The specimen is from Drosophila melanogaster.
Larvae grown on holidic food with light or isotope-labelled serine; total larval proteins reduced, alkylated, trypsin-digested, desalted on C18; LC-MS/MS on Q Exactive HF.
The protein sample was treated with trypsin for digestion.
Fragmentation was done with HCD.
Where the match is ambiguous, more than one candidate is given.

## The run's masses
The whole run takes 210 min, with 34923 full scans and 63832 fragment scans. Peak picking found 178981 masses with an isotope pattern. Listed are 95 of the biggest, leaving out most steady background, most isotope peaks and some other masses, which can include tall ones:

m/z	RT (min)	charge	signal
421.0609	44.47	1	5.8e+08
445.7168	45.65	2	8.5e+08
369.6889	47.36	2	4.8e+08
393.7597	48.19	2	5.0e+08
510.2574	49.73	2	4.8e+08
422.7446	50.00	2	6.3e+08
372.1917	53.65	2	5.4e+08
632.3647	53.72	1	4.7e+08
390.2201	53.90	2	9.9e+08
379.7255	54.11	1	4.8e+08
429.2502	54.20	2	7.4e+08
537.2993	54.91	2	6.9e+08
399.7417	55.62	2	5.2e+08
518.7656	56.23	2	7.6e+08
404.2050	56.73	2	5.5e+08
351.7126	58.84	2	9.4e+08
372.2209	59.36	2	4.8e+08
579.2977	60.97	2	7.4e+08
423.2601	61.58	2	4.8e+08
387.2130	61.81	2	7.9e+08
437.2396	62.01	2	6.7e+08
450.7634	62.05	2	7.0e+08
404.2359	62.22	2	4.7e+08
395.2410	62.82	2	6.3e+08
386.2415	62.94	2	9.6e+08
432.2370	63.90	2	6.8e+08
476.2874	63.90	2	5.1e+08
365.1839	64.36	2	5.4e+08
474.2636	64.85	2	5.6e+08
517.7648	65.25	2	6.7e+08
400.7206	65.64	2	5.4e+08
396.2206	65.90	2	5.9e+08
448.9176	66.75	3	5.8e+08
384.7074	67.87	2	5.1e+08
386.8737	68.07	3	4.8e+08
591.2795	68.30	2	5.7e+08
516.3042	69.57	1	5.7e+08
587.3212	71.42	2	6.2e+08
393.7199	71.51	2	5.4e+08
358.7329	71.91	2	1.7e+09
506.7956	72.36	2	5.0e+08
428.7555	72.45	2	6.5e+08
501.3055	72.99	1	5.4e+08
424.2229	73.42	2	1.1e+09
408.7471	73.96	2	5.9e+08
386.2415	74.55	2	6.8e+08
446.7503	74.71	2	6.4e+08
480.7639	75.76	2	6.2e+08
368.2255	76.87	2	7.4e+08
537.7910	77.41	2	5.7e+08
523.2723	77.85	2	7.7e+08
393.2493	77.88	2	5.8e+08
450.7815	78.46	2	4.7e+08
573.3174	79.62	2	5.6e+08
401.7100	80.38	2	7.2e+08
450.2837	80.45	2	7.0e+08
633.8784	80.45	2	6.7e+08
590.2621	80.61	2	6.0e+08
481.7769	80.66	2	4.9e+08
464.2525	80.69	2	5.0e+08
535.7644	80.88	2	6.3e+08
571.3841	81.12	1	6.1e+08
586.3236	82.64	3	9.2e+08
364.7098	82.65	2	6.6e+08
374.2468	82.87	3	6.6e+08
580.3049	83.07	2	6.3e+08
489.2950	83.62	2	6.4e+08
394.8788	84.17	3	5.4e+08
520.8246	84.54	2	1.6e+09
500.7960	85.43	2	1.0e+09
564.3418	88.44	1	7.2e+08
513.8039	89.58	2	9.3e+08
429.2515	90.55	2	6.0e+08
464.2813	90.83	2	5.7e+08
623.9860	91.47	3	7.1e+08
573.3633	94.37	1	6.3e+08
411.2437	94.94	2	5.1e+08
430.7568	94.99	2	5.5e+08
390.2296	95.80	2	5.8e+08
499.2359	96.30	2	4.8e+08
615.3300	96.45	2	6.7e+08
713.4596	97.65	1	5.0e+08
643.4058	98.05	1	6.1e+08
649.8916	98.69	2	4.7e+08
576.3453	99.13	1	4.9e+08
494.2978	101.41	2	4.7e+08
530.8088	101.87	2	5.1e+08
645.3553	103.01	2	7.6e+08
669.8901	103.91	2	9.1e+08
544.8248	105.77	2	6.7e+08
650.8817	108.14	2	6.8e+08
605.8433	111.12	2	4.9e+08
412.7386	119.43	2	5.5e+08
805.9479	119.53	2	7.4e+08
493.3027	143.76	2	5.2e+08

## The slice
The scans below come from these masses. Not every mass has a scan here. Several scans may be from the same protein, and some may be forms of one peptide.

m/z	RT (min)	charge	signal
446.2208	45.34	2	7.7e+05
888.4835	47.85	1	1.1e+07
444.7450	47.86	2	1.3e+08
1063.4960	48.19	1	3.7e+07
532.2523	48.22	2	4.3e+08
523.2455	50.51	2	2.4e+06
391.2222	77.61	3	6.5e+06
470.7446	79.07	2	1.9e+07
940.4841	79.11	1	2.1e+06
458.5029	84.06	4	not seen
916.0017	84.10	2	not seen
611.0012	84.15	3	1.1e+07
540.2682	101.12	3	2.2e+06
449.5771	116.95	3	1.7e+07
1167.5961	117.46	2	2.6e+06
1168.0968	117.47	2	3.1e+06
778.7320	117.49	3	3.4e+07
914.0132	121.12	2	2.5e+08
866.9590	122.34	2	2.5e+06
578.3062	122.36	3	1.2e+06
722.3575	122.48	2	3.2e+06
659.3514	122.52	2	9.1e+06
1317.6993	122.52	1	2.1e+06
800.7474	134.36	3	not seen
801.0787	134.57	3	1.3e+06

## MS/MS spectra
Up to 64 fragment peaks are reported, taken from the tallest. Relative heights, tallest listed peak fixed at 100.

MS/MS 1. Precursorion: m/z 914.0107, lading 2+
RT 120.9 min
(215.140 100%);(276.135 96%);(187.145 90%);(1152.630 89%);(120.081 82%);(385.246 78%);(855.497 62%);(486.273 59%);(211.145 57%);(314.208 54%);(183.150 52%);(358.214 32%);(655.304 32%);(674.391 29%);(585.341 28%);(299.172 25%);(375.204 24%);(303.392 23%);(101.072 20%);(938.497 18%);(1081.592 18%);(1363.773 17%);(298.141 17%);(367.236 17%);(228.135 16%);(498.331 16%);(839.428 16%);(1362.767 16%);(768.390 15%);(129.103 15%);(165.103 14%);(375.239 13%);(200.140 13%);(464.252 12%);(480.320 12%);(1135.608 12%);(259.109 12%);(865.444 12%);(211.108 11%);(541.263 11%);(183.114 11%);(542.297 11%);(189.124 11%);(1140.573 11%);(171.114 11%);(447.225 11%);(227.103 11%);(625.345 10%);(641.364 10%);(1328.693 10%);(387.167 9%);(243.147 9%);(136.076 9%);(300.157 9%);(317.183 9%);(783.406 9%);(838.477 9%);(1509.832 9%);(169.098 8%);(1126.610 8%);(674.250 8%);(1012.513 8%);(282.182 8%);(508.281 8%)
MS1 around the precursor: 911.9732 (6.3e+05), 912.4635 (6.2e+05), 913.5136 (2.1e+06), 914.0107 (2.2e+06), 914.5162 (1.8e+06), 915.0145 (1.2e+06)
Fragment matches: no assignments
Putative peptide: no confident match

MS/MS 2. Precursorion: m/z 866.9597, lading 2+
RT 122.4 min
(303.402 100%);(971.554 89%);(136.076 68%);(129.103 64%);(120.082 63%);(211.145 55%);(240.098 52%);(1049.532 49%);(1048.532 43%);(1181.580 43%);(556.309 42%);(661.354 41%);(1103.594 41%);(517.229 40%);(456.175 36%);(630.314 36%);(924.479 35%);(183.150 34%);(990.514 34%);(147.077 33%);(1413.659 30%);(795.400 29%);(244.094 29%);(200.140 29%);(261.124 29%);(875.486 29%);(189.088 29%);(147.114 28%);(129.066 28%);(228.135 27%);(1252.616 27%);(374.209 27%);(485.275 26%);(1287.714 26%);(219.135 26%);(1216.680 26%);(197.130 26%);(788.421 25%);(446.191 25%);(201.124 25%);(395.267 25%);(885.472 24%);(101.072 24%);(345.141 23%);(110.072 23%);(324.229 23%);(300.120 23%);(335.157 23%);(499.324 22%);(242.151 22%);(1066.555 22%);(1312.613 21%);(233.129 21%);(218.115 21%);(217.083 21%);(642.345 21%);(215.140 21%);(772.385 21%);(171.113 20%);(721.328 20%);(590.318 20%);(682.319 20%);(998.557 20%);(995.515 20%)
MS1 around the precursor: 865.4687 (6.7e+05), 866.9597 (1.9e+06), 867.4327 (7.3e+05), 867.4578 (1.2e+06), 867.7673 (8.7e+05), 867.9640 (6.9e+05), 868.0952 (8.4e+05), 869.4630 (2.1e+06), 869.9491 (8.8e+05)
Fragment matches: y_2 (219.135), y_6 (590.318), y_7 (661.354), y_9 (875.486), y_10 (990.514), y_11 (1103.594), y_12 (1216.680), y_13 (1287.714), b_2 (189.088), b_4 (446.191), b_5 (517.229), b_6 (630.314), y_2-H2O (201.124), b_3-H2O (300.120), internal GAI (242.151), internal DGA (244.094), internal SEQ (345.141), immonium Q (101.072)
Putative peptide: TSEQALLDTIAKDGAIS
Confidence: very strong, 99%
Next best: none close
Source protein: ATP synthase subunit alpha, mitochondrial (blw, P35381)

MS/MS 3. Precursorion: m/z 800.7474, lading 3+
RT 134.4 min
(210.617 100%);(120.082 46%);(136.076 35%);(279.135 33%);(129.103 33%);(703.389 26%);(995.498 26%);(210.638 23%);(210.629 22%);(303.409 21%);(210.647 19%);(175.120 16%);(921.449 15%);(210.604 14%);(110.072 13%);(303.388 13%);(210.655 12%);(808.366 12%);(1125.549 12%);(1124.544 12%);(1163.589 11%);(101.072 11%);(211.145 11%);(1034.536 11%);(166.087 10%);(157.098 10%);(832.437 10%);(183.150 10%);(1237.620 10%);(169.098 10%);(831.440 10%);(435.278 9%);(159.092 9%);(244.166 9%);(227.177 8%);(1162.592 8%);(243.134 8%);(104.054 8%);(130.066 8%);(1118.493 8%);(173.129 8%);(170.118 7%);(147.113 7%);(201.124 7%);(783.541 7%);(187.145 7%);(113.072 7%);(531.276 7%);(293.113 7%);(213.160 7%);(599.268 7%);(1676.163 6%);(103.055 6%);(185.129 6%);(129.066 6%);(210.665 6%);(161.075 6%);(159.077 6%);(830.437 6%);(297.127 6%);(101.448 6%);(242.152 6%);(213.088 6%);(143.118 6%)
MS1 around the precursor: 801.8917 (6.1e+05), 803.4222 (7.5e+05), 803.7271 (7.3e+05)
Fragment matches: y_1 (175.120), y_6 (703.389), y_7 (832.437), y_8 (995.498), y_9 (1124.544), y_10 (1237.620), b_6 (808.366), b_7 (921.449), b_8 (1034.536), b_9 (1162.592), immonium Q (101.072), immonium F (120.082), immonium Y (136.076), y_9 iso1 (1125.549), b_9 iso1 (1163.589)
Putative peptide: FRYPEDILQLEYEPNFAVR at M+1
Confidence: very strong, 99%
Next best: none close
Source protein: FI20020p1 (Nt5c, A1Z7V9)

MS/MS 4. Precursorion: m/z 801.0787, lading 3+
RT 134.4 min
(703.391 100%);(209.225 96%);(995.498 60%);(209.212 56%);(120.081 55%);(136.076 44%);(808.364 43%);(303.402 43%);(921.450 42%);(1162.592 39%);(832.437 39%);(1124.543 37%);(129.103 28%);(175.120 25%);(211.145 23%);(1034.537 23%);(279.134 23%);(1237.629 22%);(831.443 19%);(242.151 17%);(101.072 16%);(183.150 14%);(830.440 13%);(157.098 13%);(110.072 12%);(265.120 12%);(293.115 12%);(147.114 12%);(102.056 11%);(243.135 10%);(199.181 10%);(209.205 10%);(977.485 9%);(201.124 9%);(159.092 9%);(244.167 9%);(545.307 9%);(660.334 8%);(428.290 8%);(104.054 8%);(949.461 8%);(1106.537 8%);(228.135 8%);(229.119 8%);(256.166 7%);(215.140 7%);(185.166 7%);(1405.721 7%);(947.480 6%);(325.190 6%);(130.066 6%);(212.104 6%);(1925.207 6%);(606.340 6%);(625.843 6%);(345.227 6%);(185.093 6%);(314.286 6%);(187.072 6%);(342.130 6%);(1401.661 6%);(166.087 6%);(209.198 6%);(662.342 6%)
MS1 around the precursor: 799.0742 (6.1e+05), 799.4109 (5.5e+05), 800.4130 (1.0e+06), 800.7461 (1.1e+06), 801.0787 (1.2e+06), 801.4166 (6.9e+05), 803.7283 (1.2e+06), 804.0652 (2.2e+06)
Fragment matches: y_1 (175.120), y_3 (345.227), y_5 (606.340), y_6 (703.391), y_7 (832.437), y_8 (995.498), y_9 (1124.543), y_10 (1237.629), b_6 (808.364), b_7 (921.450), b_8 (1034.537), b_9 (1162.592), y_8-H2O (977.485), y_9-H2O (1106.537), internal DI-CO (201.124), internal PN (212.104), internal LE-CO (215.140), internal DI (229.119), internal LQ (242.151), internal LE (243.135), internal EY-CO (265.120), internal EY (293.115), internal PED (342.130), immonium Q (101.072), immonium E (102.056), immonium F (120.081), immonium Y (136.076)
Putative peptide: FRYPEDILQLEYEPNFAVR at M+2
Confidence: very strong, 99%
Next best: none close
Source protein: FI20020p1 (Nt5c, A1Z7V9)

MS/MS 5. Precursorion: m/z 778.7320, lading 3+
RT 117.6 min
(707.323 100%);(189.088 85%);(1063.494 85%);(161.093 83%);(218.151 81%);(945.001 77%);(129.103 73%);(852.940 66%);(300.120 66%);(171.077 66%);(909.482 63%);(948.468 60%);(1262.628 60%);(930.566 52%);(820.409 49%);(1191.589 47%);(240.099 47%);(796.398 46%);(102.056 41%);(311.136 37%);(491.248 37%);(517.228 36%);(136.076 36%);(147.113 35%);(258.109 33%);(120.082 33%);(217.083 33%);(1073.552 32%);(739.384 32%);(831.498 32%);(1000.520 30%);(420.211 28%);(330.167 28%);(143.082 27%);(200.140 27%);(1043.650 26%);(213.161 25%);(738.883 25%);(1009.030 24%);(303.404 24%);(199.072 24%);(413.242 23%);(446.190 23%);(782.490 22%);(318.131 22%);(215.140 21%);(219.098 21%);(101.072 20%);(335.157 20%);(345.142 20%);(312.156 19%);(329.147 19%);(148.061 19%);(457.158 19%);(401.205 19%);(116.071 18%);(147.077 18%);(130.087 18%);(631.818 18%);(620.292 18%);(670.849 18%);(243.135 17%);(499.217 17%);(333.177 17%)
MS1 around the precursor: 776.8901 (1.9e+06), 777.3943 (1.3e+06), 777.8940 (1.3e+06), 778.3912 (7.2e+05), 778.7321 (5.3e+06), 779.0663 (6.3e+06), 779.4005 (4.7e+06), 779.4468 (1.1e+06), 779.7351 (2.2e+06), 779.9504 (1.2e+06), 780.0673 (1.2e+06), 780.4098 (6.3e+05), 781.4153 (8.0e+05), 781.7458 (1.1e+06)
Against scan 2, this peptide measures about 601.27 Da heavier. The peaks in common include scan 2's b_2, b_4 and b_5. Moved by the same mass: that scan's y_2 to 820.409 (y_8 here), y_6 to 1191.589 (y_12 here), y_7 to 1262.628 (y_13 here).
Fragment matches: y_1 (147.113), y_2 (218.151), y_3 (333.177), y_4 (420.211), y_5 (491.248), y_6 (620.292), y_7 (707.323), y_8 (820.409), y_10 (948.468), y_11 (1063.494), y_12 (1191.589), y_13 (1262.628), y_13²⁺ (631.818), y_15²⁺ (738.883), y_16²⁺ (796.398), y_17²⁺ (852.940), y_18²⁺ (909.482), y_19²⁺ (945.001), y_20²⁺ (1009.030), y_21²⁺ (1073.552), b_2 (189.088), b_3 (318.131), b_4 (446.190), b_5 (517.228), y_1-H2O (129.103), y_1-NH3 (130.087), y_2-H2O (200.140), y_20-NH3²⁺ (1000.520), b_2-H2O (171.077), b_3-H2O (300.120), b_5-H2O (499.217), a_2 (161.093), internal SE-H2O (199.072), internal TI (215.140), internal SE (217.083), internal EQ-H2O (240.099), internal EQ (258.109), internal EQA-H2O (311.136), internal LDT-H2O (312.156), internal EQA (329.147), internal LDT (330.167), internal SEQ (345.142), internal DTIA (401.205), internal ALLD (413.242), immonium Q (101.072), immonium E (102.056), y_15²⁺ iso1 (739.384)
Putative peptide: TSEQALLDTIAKDGAISEASDAK
Confidence: very strong, 99%
Next best: none close
Source protein: ATP synthase subunit alpha, mitochondrial (blw, P35381)

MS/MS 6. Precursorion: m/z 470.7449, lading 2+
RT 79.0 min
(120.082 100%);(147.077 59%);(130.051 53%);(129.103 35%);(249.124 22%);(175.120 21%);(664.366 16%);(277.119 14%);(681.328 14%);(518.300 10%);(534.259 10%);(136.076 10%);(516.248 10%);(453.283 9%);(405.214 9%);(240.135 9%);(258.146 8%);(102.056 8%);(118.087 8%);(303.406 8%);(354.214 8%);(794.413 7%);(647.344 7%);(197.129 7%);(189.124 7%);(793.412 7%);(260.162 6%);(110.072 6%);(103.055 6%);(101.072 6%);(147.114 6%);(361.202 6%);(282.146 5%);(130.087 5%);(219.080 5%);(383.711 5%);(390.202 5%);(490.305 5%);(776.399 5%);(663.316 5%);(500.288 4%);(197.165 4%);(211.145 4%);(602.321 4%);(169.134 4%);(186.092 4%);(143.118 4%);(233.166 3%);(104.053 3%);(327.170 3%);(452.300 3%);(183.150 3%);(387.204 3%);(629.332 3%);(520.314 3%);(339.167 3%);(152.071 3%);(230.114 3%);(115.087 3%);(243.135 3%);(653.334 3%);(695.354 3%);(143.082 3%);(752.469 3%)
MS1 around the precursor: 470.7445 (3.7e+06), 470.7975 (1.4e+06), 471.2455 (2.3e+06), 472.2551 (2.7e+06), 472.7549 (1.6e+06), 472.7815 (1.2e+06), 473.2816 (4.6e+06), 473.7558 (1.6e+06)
Fragment matches: y_1 (147.077), y_2 (260.162), y_5 (664.366), y_6 (793.412), b_2 (277.119), b_3 (405.214), b_4 (534.259), b_5 (681.328), b_6 (794.413), y_1-NH3 (130.051), y_2-NH3 (243.135), y_3-NH3 (390.202), y_5-NH3 (647.344), b_3-H2O (387.204), b_4-H2O (516.248), b_5-H2O (663.316), b_6-H2O (776.399), a_2 (249.124), a_5 (653.334), internal EK-H2O (240.135), internal EK (258.146), internal KEFL (518.300), immonium Q (101.072), immonium E (102.056), immonium F (120.082)
Putative peptide: FEKEFLQ
Confidence: very strong, 99%
Next best: none close
Source protein: ATP synthase subunit alpha, mitochondrial (blw, P35381)

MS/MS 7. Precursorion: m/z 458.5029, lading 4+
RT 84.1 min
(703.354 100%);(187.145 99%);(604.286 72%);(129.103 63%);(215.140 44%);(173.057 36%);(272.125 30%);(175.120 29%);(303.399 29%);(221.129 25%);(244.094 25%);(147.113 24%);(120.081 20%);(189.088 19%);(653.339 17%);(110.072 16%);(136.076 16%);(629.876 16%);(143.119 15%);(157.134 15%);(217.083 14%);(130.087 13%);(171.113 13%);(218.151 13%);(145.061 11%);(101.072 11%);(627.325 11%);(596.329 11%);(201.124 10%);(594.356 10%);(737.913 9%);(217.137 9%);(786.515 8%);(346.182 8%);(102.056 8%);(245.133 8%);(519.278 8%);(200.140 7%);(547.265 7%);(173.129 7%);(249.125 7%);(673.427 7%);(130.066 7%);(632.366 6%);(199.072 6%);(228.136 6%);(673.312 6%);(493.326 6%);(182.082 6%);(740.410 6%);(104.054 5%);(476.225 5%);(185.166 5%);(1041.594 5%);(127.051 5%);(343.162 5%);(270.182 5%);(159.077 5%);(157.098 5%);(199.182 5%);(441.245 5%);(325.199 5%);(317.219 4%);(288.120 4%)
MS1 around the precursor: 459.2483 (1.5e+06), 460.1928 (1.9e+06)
Fragment matches: y_1 (147.113), y_2 (218.151), y_3 (317.219), y_6 (673.427), y_7 (786.515), y_9²⁺ (493.326), y_11²⁺ (594.356), y_12²⁺ (629.876), y_14²⁺ (737.913), b_2 (173.057), b_3 (244.094), y_1-H2O (129.103), y_1-NH3 (130.087), y_2-H2O (200.140), y_2-NH3 (201.124), a_2 (145.061), immonium E (102.056)
Putative peptide: DGAISEASDAKLKDIVAK
Confidence: very strong, 99%
Next best: none close
Source protein: ATP synthase subunit alpha, mitochondrial (blw, P35381)

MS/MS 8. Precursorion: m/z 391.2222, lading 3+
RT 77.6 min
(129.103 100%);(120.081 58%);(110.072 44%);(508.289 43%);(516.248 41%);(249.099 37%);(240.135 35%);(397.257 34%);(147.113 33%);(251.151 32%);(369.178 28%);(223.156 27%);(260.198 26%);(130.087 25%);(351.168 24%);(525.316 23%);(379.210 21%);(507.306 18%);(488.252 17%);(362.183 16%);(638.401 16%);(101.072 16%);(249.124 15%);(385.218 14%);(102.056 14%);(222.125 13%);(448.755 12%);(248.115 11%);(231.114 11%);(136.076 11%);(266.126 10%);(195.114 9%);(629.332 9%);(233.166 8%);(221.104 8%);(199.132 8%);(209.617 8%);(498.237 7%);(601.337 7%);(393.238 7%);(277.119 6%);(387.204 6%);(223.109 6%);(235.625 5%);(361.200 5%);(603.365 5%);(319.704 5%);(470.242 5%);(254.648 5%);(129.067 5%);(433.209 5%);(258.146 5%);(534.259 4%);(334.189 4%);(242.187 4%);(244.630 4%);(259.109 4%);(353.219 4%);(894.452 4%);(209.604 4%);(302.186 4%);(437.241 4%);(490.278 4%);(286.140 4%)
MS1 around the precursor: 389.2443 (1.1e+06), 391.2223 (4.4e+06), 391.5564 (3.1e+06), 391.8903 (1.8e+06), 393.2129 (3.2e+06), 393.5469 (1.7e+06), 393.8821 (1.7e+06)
Fragment matches: y_1 (147.113), y_2 (260.198), y_3 (397.257), y_3²⁺ (199.132), y_4 (525.316), y_5 (638.401), y_5²⁺ (319.704), y_6²⁺ (393.238), b_2 (258.146), b_4 (534.259), y_1-H2O (129.103), y_1-NH3 (130.087), y_2-H2O (242.187), y_4-H2O (507.306), y_4-NH3 (508.289), y_4-NH3²⁺ (254.648), y_7-H2O²⁺ (448.755), b_2-H2O (240.135), b_3-H2O (369.178), b_4-H2O (516.248), b_5-H2O (629.332), b_7-H2O (894.452), a_1 (102.056), prec-H2O³⁺ (385.218), internal HI-CO (223.156), internal EF-CO (249.124), internal HI (251.151), internal EF-H2O (259.109), internal QH (266.126), internal EF (277.119), internal LQH (379.210), immonium Q (101.072), immonium H (110.072), immonium F (120.081)
Putative peptide: EKEFLQHIK
Confidence: very strong, 99%
Next best: none close
Source protein: ATP synthase subunit alpha, mitochondrial (blw, P35381)

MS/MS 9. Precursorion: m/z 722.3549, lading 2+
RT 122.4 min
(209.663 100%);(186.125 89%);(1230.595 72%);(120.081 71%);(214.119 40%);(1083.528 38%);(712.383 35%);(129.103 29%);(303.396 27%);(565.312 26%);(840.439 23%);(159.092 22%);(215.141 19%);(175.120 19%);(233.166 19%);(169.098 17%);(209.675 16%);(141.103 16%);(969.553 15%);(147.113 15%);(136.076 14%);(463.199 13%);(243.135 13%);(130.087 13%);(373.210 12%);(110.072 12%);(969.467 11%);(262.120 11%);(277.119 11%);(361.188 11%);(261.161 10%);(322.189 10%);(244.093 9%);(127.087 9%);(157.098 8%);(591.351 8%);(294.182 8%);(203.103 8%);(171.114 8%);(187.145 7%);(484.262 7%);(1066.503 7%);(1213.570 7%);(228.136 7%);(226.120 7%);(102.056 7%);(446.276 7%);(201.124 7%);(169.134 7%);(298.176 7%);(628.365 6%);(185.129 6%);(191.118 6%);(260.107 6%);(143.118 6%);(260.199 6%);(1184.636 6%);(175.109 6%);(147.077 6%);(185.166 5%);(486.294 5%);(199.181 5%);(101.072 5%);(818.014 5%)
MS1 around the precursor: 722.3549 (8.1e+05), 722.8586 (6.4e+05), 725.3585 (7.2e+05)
Fragment matches: y_1 (175.120), y_2 (322.189), y_5 (565.312), y_6 (712.383), y_7 (840.439), y_9 (1083.528), y_10 (1230.595), b_2 (214.119), b_3 (361.188), y_9-NH3 (1066.503), y_10-NH3 (1213.570), a_2 (186.125), internal NE (244.093), internal FN (262.120), immonium Q (101.072), immonium E (102.056), immonium F (120.081)
Putative peptide: NVFNEQFGSVFR
Confidence: very strong, 99%
Next best: none close
Source protein: FI20020p1 (Nt5c, A1Z7V9)

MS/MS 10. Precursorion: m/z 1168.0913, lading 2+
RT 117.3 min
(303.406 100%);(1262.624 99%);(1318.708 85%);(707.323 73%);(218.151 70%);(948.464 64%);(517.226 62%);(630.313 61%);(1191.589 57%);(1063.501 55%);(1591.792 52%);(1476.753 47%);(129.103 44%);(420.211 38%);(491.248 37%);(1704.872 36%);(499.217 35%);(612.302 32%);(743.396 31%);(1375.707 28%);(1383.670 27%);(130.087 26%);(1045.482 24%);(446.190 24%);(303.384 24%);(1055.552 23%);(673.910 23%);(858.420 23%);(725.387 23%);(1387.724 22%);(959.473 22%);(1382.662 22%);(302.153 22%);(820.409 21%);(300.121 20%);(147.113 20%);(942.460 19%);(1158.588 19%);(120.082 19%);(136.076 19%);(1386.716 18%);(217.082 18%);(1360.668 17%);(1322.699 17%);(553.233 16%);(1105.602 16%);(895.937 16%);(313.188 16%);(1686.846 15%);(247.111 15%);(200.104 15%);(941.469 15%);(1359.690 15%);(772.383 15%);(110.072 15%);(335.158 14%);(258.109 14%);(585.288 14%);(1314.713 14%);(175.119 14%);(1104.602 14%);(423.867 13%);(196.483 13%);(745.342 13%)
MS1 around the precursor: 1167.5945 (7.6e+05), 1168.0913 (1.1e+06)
Fragment matches: y_1 (147.113), y_2 (218.151), y_4 (420.211), y_5 (491.248), y_7 (707.323), y_8 (820.409), y_10 (948.464), y_11 (1063.501), y_12 (1191.589), y_13 (1262.624), y_14 (1375.707), y_15 (1476.753), y_16 (1591.792), y_17 (1704.872), b_4 (446.190), b_5 (517.226), b_6 (630.313), b_7 (743.396), b_8 (858.420), b_9 (959.473), b_13 (1386.716), y_1-H2O (129.103), y_1-NH3 (130.087), y_11-H2O (1045.482), b_3-H2O (300.121), b_5-H2O (499.217), b_6-H2O (612.302), b_7-H2O (725.387), b_9-H2O (941.469), prec-H2O²⁺ (1158.588), internal QA (200.104), internal SE (217.082), internal EQ (258.109), internal QAL (313.188), b_13 iso1 (1387.724)
Putative peptide: TSEQALLDTIAKDGAISEASDAK at M+1
Confidence: very strong, 99%
Next best: none close
Source protein: ATP synthase subunit alpha, mitochondrial (blw, P35381)

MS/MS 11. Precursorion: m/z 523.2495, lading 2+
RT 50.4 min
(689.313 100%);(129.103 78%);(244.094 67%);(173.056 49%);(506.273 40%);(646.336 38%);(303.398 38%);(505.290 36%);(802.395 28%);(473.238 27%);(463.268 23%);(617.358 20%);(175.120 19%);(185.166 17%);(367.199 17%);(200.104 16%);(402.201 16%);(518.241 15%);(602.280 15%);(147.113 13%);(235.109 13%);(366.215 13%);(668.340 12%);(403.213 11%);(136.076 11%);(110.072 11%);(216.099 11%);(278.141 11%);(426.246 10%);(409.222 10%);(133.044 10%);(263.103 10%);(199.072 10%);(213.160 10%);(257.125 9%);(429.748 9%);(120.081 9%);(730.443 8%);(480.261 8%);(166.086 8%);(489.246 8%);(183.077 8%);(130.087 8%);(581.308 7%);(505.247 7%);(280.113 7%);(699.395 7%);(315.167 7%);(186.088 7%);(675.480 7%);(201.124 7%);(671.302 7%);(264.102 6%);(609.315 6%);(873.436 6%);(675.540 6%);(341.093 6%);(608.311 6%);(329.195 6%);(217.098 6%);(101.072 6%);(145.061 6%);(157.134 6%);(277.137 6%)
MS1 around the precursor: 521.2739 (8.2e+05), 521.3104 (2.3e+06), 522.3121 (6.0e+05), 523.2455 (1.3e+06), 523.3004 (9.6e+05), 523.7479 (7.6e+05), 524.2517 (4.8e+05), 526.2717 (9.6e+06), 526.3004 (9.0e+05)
Relative to scan 7, the neutral mass is about 785.50 Da lighter. The peaks in common include scan 7's b_2, b_3 and y_1.
Fragment matches: y_1 (147.113), y_3 (315.167), y_4 (402.201), y_5 (473.238), y_6 (602.280), y_7 (689.313), y_8 (802.395), y_9 (873.436), b_2 (173.056), b_3 (244.094), y_1-H2O (129.103), y_1-NH3 (130.087), y_2-NH3 (201.124), y_7-H2O (671.302), a_2 (145.061), a_3 (216.099)
Putative peptide: DGAISEASD(-h2o)AK
Confidence: strong, 85%
Next best: another sequence or form [very weak, 15%]
Source protein: ATP synthase subunit alpha, mitochondrial (blw, P35381)

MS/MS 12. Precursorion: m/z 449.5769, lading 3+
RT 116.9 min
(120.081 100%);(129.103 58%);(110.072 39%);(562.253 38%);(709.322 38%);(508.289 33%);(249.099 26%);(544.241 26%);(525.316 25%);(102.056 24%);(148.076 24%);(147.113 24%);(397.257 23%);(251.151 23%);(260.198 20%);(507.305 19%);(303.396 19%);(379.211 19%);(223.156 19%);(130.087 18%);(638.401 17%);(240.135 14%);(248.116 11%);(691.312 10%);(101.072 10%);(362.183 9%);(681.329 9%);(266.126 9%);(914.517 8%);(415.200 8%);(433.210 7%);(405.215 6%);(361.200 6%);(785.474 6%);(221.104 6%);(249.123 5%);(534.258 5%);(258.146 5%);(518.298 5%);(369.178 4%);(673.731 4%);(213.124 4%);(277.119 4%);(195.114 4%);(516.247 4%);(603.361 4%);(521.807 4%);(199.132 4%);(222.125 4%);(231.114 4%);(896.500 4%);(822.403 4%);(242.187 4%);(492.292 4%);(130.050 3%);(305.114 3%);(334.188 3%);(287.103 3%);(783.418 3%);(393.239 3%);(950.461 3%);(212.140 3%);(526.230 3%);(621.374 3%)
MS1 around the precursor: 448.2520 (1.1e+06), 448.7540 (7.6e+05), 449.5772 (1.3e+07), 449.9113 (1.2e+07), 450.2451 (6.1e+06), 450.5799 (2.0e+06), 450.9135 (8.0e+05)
Compared with scan 8, this peptide measures about 175.06 Da heavier. The peaks in common include that scan's y_1, y_2, y_3, y_3²⁺, y_4, y_5 and y_6²⁺. Moved by the same mass: that scan's b_2 to 433.210 (b_3 here), b_4 to 709.322 (b_5 here).
Fragment matches: y_1 (147.113), y_2 (260.198), y_3 (397.257), y_3²⁺ (199.132), y_4 (525.316), y_5 (638.401), y_6 (785.474), y_6²⁺ (393.239), y_7 (914.517), y_8²⁺ (521.807), b_2 (305.114), b_3 (433.210), b_4 (562.253), b_5 (709.322), b_6 (822.403), b_7 (950.461), y_1-H2O (129.103), y_1-NH3 (130.087), y_2-H2O (242.187), y_4-H2O (507.305), y_4-NH3 (508.289), y_5-NH3 (621.374), y_7-H2O (896.500), b_2-H2O (287.103), b_3-H2O (415.200), b_4-H2O (544.241), b_5-H2O (691.312), a_1 (148.076), a_2 (277.119), a_3 (405.215), a_4 (534.258), a_5 (681.329), internal HI-CO (223.156), internal EK-H2O (240.135), internal HI (251.151), internal EK (258.146), internal QH (266.126), internal LQH (379.211), internal LQHI (492.292), internal KEFL (518.298), immonium Q (101.072), immonium E (102.056), immonium H (110.072), immonium F (120.081)
Putative peptide: (fo)-FEKEFLQHIK
Confidence: strong, 90%
Next best: none close
Source protein: ATP synthase subunit alpha, mitochondrial (blw, P35381)

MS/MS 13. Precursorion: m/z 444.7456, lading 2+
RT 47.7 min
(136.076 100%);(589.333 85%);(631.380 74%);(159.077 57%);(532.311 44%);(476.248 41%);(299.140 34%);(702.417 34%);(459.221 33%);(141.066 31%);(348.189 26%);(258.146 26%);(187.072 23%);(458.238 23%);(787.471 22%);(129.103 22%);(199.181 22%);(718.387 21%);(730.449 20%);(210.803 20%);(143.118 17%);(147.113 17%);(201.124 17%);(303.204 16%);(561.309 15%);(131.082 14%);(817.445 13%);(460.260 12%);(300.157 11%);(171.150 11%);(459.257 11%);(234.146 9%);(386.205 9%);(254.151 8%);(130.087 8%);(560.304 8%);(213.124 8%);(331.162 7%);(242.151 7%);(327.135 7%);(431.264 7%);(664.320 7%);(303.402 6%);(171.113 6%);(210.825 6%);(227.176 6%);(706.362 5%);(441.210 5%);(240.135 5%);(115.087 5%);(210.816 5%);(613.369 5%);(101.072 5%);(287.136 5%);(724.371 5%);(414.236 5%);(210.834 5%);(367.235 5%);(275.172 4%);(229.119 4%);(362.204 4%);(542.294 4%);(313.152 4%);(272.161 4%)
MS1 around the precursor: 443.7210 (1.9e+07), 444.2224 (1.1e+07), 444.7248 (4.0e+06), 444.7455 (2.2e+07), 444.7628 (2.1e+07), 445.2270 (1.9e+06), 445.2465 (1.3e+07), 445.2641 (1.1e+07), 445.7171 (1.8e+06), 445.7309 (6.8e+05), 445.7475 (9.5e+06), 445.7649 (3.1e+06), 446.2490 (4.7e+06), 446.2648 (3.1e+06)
Fragment matches: y_1 (147.113), y_3 (362.204), y_4 (476.248), y_5 (589.333), y_6 (702.417), y_7 (817.445), b_2 (187.072), b_3 (300.157), y_1-H2O (129.103), y_1-NH3 (130.087), y_4-H2O (458.238), y_4-NH3 (459.221), b_7-H2O (724.371), a_2 (159.077), a_3 (272.161)
Putative peptide: ADLLNNTK
Confidence: strong, 95%
Next best: none close
Source protein: Uronyl 2-sulfotransferase homolog pip (pip, Q86BJ3)
Further peaks fit a co-eluting peptide: TGVVTQGVK (2+), giving b_3 (258.146), y_3 (303.204), y_4 (431.264), y_5 (532.311), y_6 (631.380), y_7 (730.449), y_8 (787.471)

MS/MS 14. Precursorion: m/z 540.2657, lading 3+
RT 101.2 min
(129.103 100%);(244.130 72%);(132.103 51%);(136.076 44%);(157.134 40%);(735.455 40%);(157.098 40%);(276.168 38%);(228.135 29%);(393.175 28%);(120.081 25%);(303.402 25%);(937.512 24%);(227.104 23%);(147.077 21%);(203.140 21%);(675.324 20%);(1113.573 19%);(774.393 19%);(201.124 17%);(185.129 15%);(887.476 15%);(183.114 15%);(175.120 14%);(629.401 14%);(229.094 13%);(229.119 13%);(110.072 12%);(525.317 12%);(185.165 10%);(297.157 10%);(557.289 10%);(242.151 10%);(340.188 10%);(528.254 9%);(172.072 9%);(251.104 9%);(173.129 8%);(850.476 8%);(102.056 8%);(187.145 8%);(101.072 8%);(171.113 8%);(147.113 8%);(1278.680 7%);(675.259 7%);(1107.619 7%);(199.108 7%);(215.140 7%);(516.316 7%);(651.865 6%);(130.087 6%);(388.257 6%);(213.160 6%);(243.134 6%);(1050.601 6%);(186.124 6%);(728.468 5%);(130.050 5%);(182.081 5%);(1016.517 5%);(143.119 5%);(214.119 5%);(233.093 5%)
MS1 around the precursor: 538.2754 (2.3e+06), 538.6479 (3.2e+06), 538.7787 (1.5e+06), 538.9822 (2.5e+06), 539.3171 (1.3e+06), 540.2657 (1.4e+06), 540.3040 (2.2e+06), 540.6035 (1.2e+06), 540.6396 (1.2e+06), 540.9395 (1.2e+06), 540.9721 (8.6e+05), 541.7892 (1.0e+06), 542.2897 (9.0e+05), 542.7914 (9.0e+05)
Fragment matches: y_1 (175.120), y_2 (276.168), y_4 (528.254), y_5 (675.324), y_6 (774.393), y_7 (887.476), y_8 (1016.517), y_9 (1113.573), y_9²⁺ (557.289), b_2 (229.119), a_2 (201.124), internal PEI (340.188), immonium E (102.056), immonium H (110.072), immonium F (120.081), immonium Y (136.076)
Putative peptide: IDYNPEIVFHDTR
Confidence: strong, 90%
Next best: none close
Source protein: FI20020p1 (Nt5c, A1Z7V9)

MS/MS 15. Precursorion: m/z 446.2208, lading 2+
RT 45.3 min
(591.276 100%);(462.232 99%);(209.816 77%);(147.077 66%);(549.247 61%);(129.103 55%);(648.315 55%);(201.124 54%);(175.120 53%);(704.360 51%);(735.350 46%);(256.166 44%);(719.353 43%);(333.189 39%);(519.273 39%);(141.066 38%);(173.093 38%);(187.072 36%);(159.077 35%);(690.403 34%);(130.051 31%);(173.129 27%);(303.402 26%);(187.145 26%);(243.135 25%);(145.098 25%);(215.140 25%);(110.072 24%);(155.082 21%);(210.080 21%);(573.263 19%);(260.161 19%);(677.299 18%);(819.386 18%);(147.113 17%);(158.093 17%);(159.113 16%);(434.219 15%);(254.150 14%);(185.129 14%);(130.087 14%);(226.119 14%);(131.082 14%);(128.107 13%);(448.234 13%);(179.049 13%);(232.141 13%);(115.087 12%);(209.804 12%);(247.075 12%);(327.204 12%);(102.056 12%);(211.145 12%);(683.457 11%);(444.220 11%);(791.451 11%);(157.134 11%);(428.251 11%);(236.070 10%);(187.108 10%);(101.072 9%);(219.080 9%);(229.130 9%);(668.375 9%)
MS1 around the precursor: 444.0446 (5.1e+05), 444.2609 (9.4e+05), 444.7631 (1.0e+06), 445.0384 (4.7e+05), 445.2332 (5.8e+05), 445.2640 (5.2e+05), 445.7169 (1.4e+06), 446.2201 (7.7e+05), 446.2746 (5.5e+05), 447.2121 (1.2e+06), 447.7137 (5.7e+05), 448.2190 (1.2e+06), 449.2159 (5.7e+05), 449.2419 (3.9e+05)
Fragment matches: y_1 (175.120), y_3 (448.234), y_4 (519.273), y_5 (648.315), y_6 (719.353), b_2 (173.093), y_1-NH3 (158.093), b_2-H2O (155.082), b_3-H2O (226.119), a_2 (145.098), immonium E (102.056)
Putative peptide: ATAEAIC(cam)R
Confidence: strong, 85%
Next best: ADLEETGR at M+1 [very weak, 5%]
The evidence is split between these peptides.
Source protein: Calcium-transporting ATPase sarcoplasmic/endoplasmic reticulum type (SERCA, P22700)

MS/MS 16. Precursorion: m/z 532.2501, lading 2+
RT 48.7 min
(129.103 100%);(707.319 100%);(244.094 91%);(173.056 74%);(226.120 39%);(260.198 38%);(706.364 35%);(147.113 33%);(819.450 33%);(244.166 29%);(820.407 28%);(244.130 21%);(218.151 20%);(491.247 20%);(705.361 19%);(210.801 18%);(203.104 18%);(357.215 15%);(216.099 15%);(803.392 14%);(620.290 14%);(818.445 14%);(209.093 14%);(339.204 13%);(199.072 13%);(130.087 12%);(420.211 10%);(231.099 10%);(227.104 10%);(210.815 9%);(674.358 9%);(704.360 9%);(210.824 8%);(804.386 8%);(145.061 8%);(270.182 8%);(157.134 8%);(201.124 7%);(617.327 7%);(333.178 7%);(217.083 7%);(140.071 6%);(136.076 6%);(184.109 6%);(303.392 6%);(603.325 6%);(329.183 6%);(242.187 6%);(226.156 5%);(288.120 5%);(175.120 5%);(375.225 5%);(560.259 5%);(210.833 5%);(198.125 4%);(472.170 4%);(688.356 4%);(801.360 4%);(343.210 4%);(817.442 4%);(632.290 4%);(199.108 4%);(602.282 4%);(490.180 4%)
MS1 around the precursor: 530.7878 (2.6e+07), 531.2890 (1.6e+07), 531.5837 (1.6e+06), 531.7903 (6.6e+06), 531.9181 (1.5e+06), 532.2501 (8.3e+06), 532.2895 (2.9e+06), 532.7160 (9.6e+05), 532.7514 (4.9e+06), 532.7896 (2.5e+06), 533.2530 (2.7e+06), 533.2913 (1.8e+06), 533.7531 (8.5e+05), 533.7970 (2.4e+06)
Against scan 11, the neutral mass is about 18.00 Da heavier. The peaks in common include that scan's b_2, b_3 and y_1. Moved by the same mass: that scan's y_4 to 420.211, y_5 to 491.247, y_6 to 620.290, y_7 to 707.319, y_8 to 820.407.
Fragment matches: y_1 (147.113), y_2 (218.151), y_3 (333.178), y_4 (420.211), y_5 (491.247), y_6 (620.290), y_7 (707.319), y_8 (820.407), b_2 (173.056), b_3 (244.094), y_1-H2O (129.103), y_1-NH3 (130.087), y_2-NH3 (201.124), y_6-H2O (602.282), a_2 (145.061), a_3 (216.099), internal SE-H2O (199.072), internal SE (217.083), internal SEA (288.120), internal GAIS (329.183)
Putative peptide: DGAISEASDAK
Confidence: very strong, 99%
Next best: none close
Source protein: ATP synthase subunit alpha, mitochondrial (blw, P35381)

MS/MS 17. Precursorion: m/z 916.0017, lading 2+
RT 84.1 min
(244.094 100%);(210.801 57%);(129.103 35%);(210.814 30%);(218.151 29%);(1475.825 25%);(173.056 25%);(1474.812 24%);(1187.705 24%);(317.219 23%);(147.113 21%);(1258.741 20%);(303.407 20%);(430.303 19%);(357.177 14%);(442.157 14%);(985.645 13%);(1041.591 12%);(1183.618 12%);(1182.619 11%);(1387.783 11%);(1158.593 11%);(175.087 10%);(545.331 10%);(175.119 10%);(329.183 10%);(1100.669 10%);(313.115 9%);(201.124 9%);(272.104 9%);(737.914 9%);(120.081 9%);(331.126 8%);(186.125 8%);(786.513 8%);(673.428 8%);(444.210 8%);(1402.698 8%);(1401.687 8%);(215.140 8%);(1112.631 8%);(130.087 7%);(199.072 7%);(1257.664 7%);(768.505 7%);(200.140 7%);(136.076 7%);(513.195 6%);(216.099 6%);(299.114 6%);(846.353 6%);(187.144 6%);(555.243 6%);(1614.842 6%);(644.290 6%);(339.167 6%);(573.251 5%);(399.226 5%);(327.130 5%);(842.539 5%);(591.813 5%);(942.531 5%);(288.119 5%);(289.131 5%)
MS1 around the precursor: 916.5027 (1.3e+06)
The same neutral mass as scan 7, in a different charge state and at about the same time. Recurring here: scan 7's b_2, b_3, y_1, y_2, y_3, y_6, y_7 and y_14²⁺.
Fragment matches: y_1 (147.113), y_2 (218.151), y_3 (317.219), y_4 (430.303), y_5 (545.331), y_6 (673.428), y_7 (786.513), y_9 (985.645), y_10 (1100.669), y_11 (1187.705), y_12 (1258.741), y_13 (1387.783), y_14 (1474.812), y_14²⁺ (737.914), b_2 (173.056), b_3 (244.094), b_4 (357.177), b_5 (444.210), b_6 (573.251), b_7 (644.290), b_9 (846.353), b_14 (1401.687), y_1-H2O (129.103), y_1-NH3 (130.087), y_2-H2O (200.140), y_2-NH3 (201.124), y_7-H2O (768.505), b_4-H2O (339.167), b_6-H2O (555.243), a_3 (216.099), a_4 (329.183), internal SEA (288.119), internal DIVA (399.226), b_14 iso1 (1402.698), y_14 iso1 (1475.825)
Putative peptide: DGAISEASDAKLKDIVAK
Confidence: very strong, 99%
Next best: none close
Source protein: ATP synthase subunit alpha, mitochondrial (blw, P35381)

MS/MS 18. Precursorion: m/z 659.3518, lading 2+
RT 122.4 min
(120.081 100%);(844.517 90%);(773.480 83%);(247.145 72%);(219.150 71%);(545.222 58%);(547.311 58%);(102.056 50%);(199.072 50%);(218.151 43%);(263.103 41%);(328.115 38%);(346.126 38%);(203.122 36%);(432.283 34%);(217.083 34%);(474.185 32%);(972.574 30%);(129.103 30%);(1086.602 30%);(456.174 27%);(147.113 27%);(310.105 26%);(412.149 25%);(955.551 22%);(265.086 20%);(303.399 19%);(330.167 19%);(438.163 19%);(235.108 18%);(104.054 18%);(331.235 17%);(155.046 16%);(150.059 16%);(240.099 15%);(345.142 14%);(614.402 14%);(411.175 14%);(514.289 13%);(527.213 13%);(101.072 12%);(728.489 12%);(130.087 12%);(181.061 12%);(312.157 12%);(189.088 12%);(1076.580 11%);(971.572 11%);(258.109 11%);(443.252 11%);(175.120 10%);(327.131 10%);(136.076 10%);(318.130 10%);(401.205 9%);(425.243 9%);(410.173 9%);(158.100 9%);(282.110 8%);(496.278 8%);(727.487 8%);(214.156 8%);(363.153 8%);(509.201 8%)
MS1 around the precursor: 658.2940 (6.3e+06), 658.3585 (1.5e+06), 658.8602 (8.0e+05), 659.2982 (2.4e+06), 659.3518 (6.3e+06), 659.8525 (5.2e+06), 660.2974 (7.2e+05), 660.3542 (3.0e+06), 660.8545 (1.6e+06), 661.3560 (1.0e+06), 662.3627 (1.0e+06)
Fragment matches: y_1 (147.113), y_2 (218.151), y_3 (331.235), y_4 (432.283), y_5 (547.311), y_7 (773.480), y_8 (844.517), y_9 (972.574), b_2 (217.083), b_3 (346.126), b_4 (474.185), b_5 (545.222), y_1-H2O (129.103), y_1-NH3 (130.087), y_9-NH3 (955.551), b_2-H2O (199.072), b_3-H2O (328.115), b_4-H2O (456.174), b_5-H2O (527.213), a_1 (102.056), a_2 (189.088), a_3 (318.130), internal EQ-H2O (240.099), internal EQ (258.109), internal LDT-H2O (312.157), internal SEQ-H2O (327.131), internal LDT (330.167), internal SEQ (345.142), internal DTIA (401.205), internal LLDT (443.252), immonium Q (101.072)
Putative peptide: (fo)-TSEQALLDTIAK
Confidence: strong, 85%
Next best: another sequence or form [very weak, 15%]
Source protein: ATP synthase subunit alpha, mitochondrial (blw, P35381)

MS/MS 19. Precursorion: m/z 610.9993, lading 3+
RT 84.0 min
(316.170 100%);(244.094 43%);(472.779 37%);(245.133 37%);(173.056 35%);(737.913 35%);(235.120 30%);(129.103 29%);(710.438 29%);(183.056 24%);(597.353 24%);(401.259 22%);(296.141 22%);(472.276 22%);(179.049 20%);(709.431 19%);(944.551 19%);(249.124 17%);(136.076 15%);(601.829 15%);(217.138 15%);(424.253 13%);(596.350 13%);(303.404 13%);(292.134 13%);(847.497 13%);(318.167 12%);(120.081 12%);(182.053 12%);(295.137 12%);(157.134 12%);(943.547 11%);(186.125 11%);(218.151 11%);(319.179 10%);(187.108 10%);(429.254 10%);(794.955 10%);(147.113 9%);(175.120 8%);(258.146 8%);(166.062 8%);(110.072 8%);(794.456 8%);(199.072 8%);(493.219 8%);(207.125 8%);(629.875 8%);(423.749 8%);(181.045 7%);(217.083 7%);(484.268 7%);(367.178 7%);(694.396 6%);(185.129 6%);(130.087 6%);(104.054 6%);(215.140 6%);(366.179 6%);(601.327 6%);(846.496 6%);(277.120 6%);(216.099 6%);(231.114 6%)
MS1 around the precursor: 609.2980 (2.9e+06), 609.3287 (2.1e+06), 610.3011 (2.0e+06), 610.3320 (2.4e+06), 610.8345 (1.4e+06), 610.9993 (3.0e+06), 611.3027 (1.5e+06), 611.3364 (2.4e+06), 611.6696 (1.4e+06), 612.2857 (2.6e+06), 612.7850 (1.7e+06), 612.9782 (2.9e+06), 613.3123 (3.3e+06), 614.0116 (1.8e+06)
The same neutral mass as scan 7, in a different charge state and at about the same time. Shared peaks include that scan's b_2, b_3, y_1, y_2, y_12²⁺ and y_14²⁺.
Fragment matches: y_1 (147.113), y_2 (218.151), y_12²⁺ (629.875), y_13²⁺ (694.396), y_14²⁺ (737.913), y_15²⁺ (794.456), b_2 (173.056), b_3 (244.094), y_1-H2O (129.103), y_1-NH3 (130.087), a_3 (216.099), y_15²⁺ iso1 (794.955)
Putative peptide: DGAISEASDAKLKDIVAK
Confidence: strong, 90%
Next best: none close
Source protein: ATP synthase subunit alpha, mitochondrial (blw, P35381)

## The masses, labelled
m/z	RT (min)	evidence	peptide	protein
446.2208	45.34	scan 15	ATAEAIC(cam)R	SERCA
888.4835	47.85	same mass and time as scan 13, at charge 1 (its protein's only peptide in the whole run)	ADLLNNTK	pip (rests on one peptide)
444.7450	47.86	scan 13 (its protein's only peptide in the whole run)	ADLLNNTK	pip (rests on one peptide)
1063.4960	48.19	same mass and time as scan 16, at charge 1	DGAISEASDAK	blw
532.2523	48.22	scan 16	DGAISEASDAK	blw
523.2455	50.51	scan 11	DGAISEASD(-h2o)AK	blw
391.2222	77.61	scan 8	EKEFLQHIK	blw
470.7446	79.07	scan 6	FEKEFLQ	blw
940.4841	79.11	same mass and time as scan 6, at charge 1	FEKEFLQ	blw
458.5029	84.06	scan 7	DGAISEASDAKLKDIVAK	blw
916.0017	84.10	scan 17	DGAISEASDAKLKDIVAK	blw
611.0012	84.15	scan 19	DGAISEASDAKLKDIVAK	blw
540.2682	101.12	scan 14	IDYNPEIVFHDTR	Nt5c
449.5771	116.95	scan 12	(fo)-FEKEFLQHIK	blw
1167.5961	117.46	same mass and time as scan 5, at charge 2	TSEQALLDTIAKDGAISEASDAK	blw
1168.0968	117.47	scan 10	TSEQALLDTIAKDGAISEASDAK at M+1	blw
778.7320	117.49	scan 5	TSEQALLDTIAKDGAISEASDAK	blw
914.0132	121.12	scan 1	not assigned	-
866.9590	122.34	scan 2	TSEQALLDTIAKDGAIS	blw
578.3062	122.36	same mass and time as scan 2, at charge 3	TSEQALLDTIAKDGAIS	blw
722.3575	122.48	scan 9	NVFNEQFGSVFR	Nt5c
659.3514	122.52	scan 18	(fo)-TSEQALLDTIAK	blw
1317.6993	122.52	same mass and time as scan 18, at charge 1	(fo)-TSEQALLDTIAK	blw
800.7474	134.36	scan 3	FRYPEDILQLEYEPNFAVR at M+1	Nt5c
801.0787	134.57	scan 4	FRYPEDILQLEYEPNFAVR at M+2	Nt5c

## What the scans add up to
- Scans 2, 5, 6, 7, 8, 10, 11, 12, 16, 17, 18 and 19: 8 peptides of ATP synthase subunit alpha, mitochondrial (blw, P35381). These scans cover residues 506-545 of its 552 residues.
- Scans 3, 4, 9 and 14: 3 peptides of FI20020p1 (Nt5c, A1Z7V9). These scans cover residues 145-163, 256-268 and 486-497 of its 548 residues.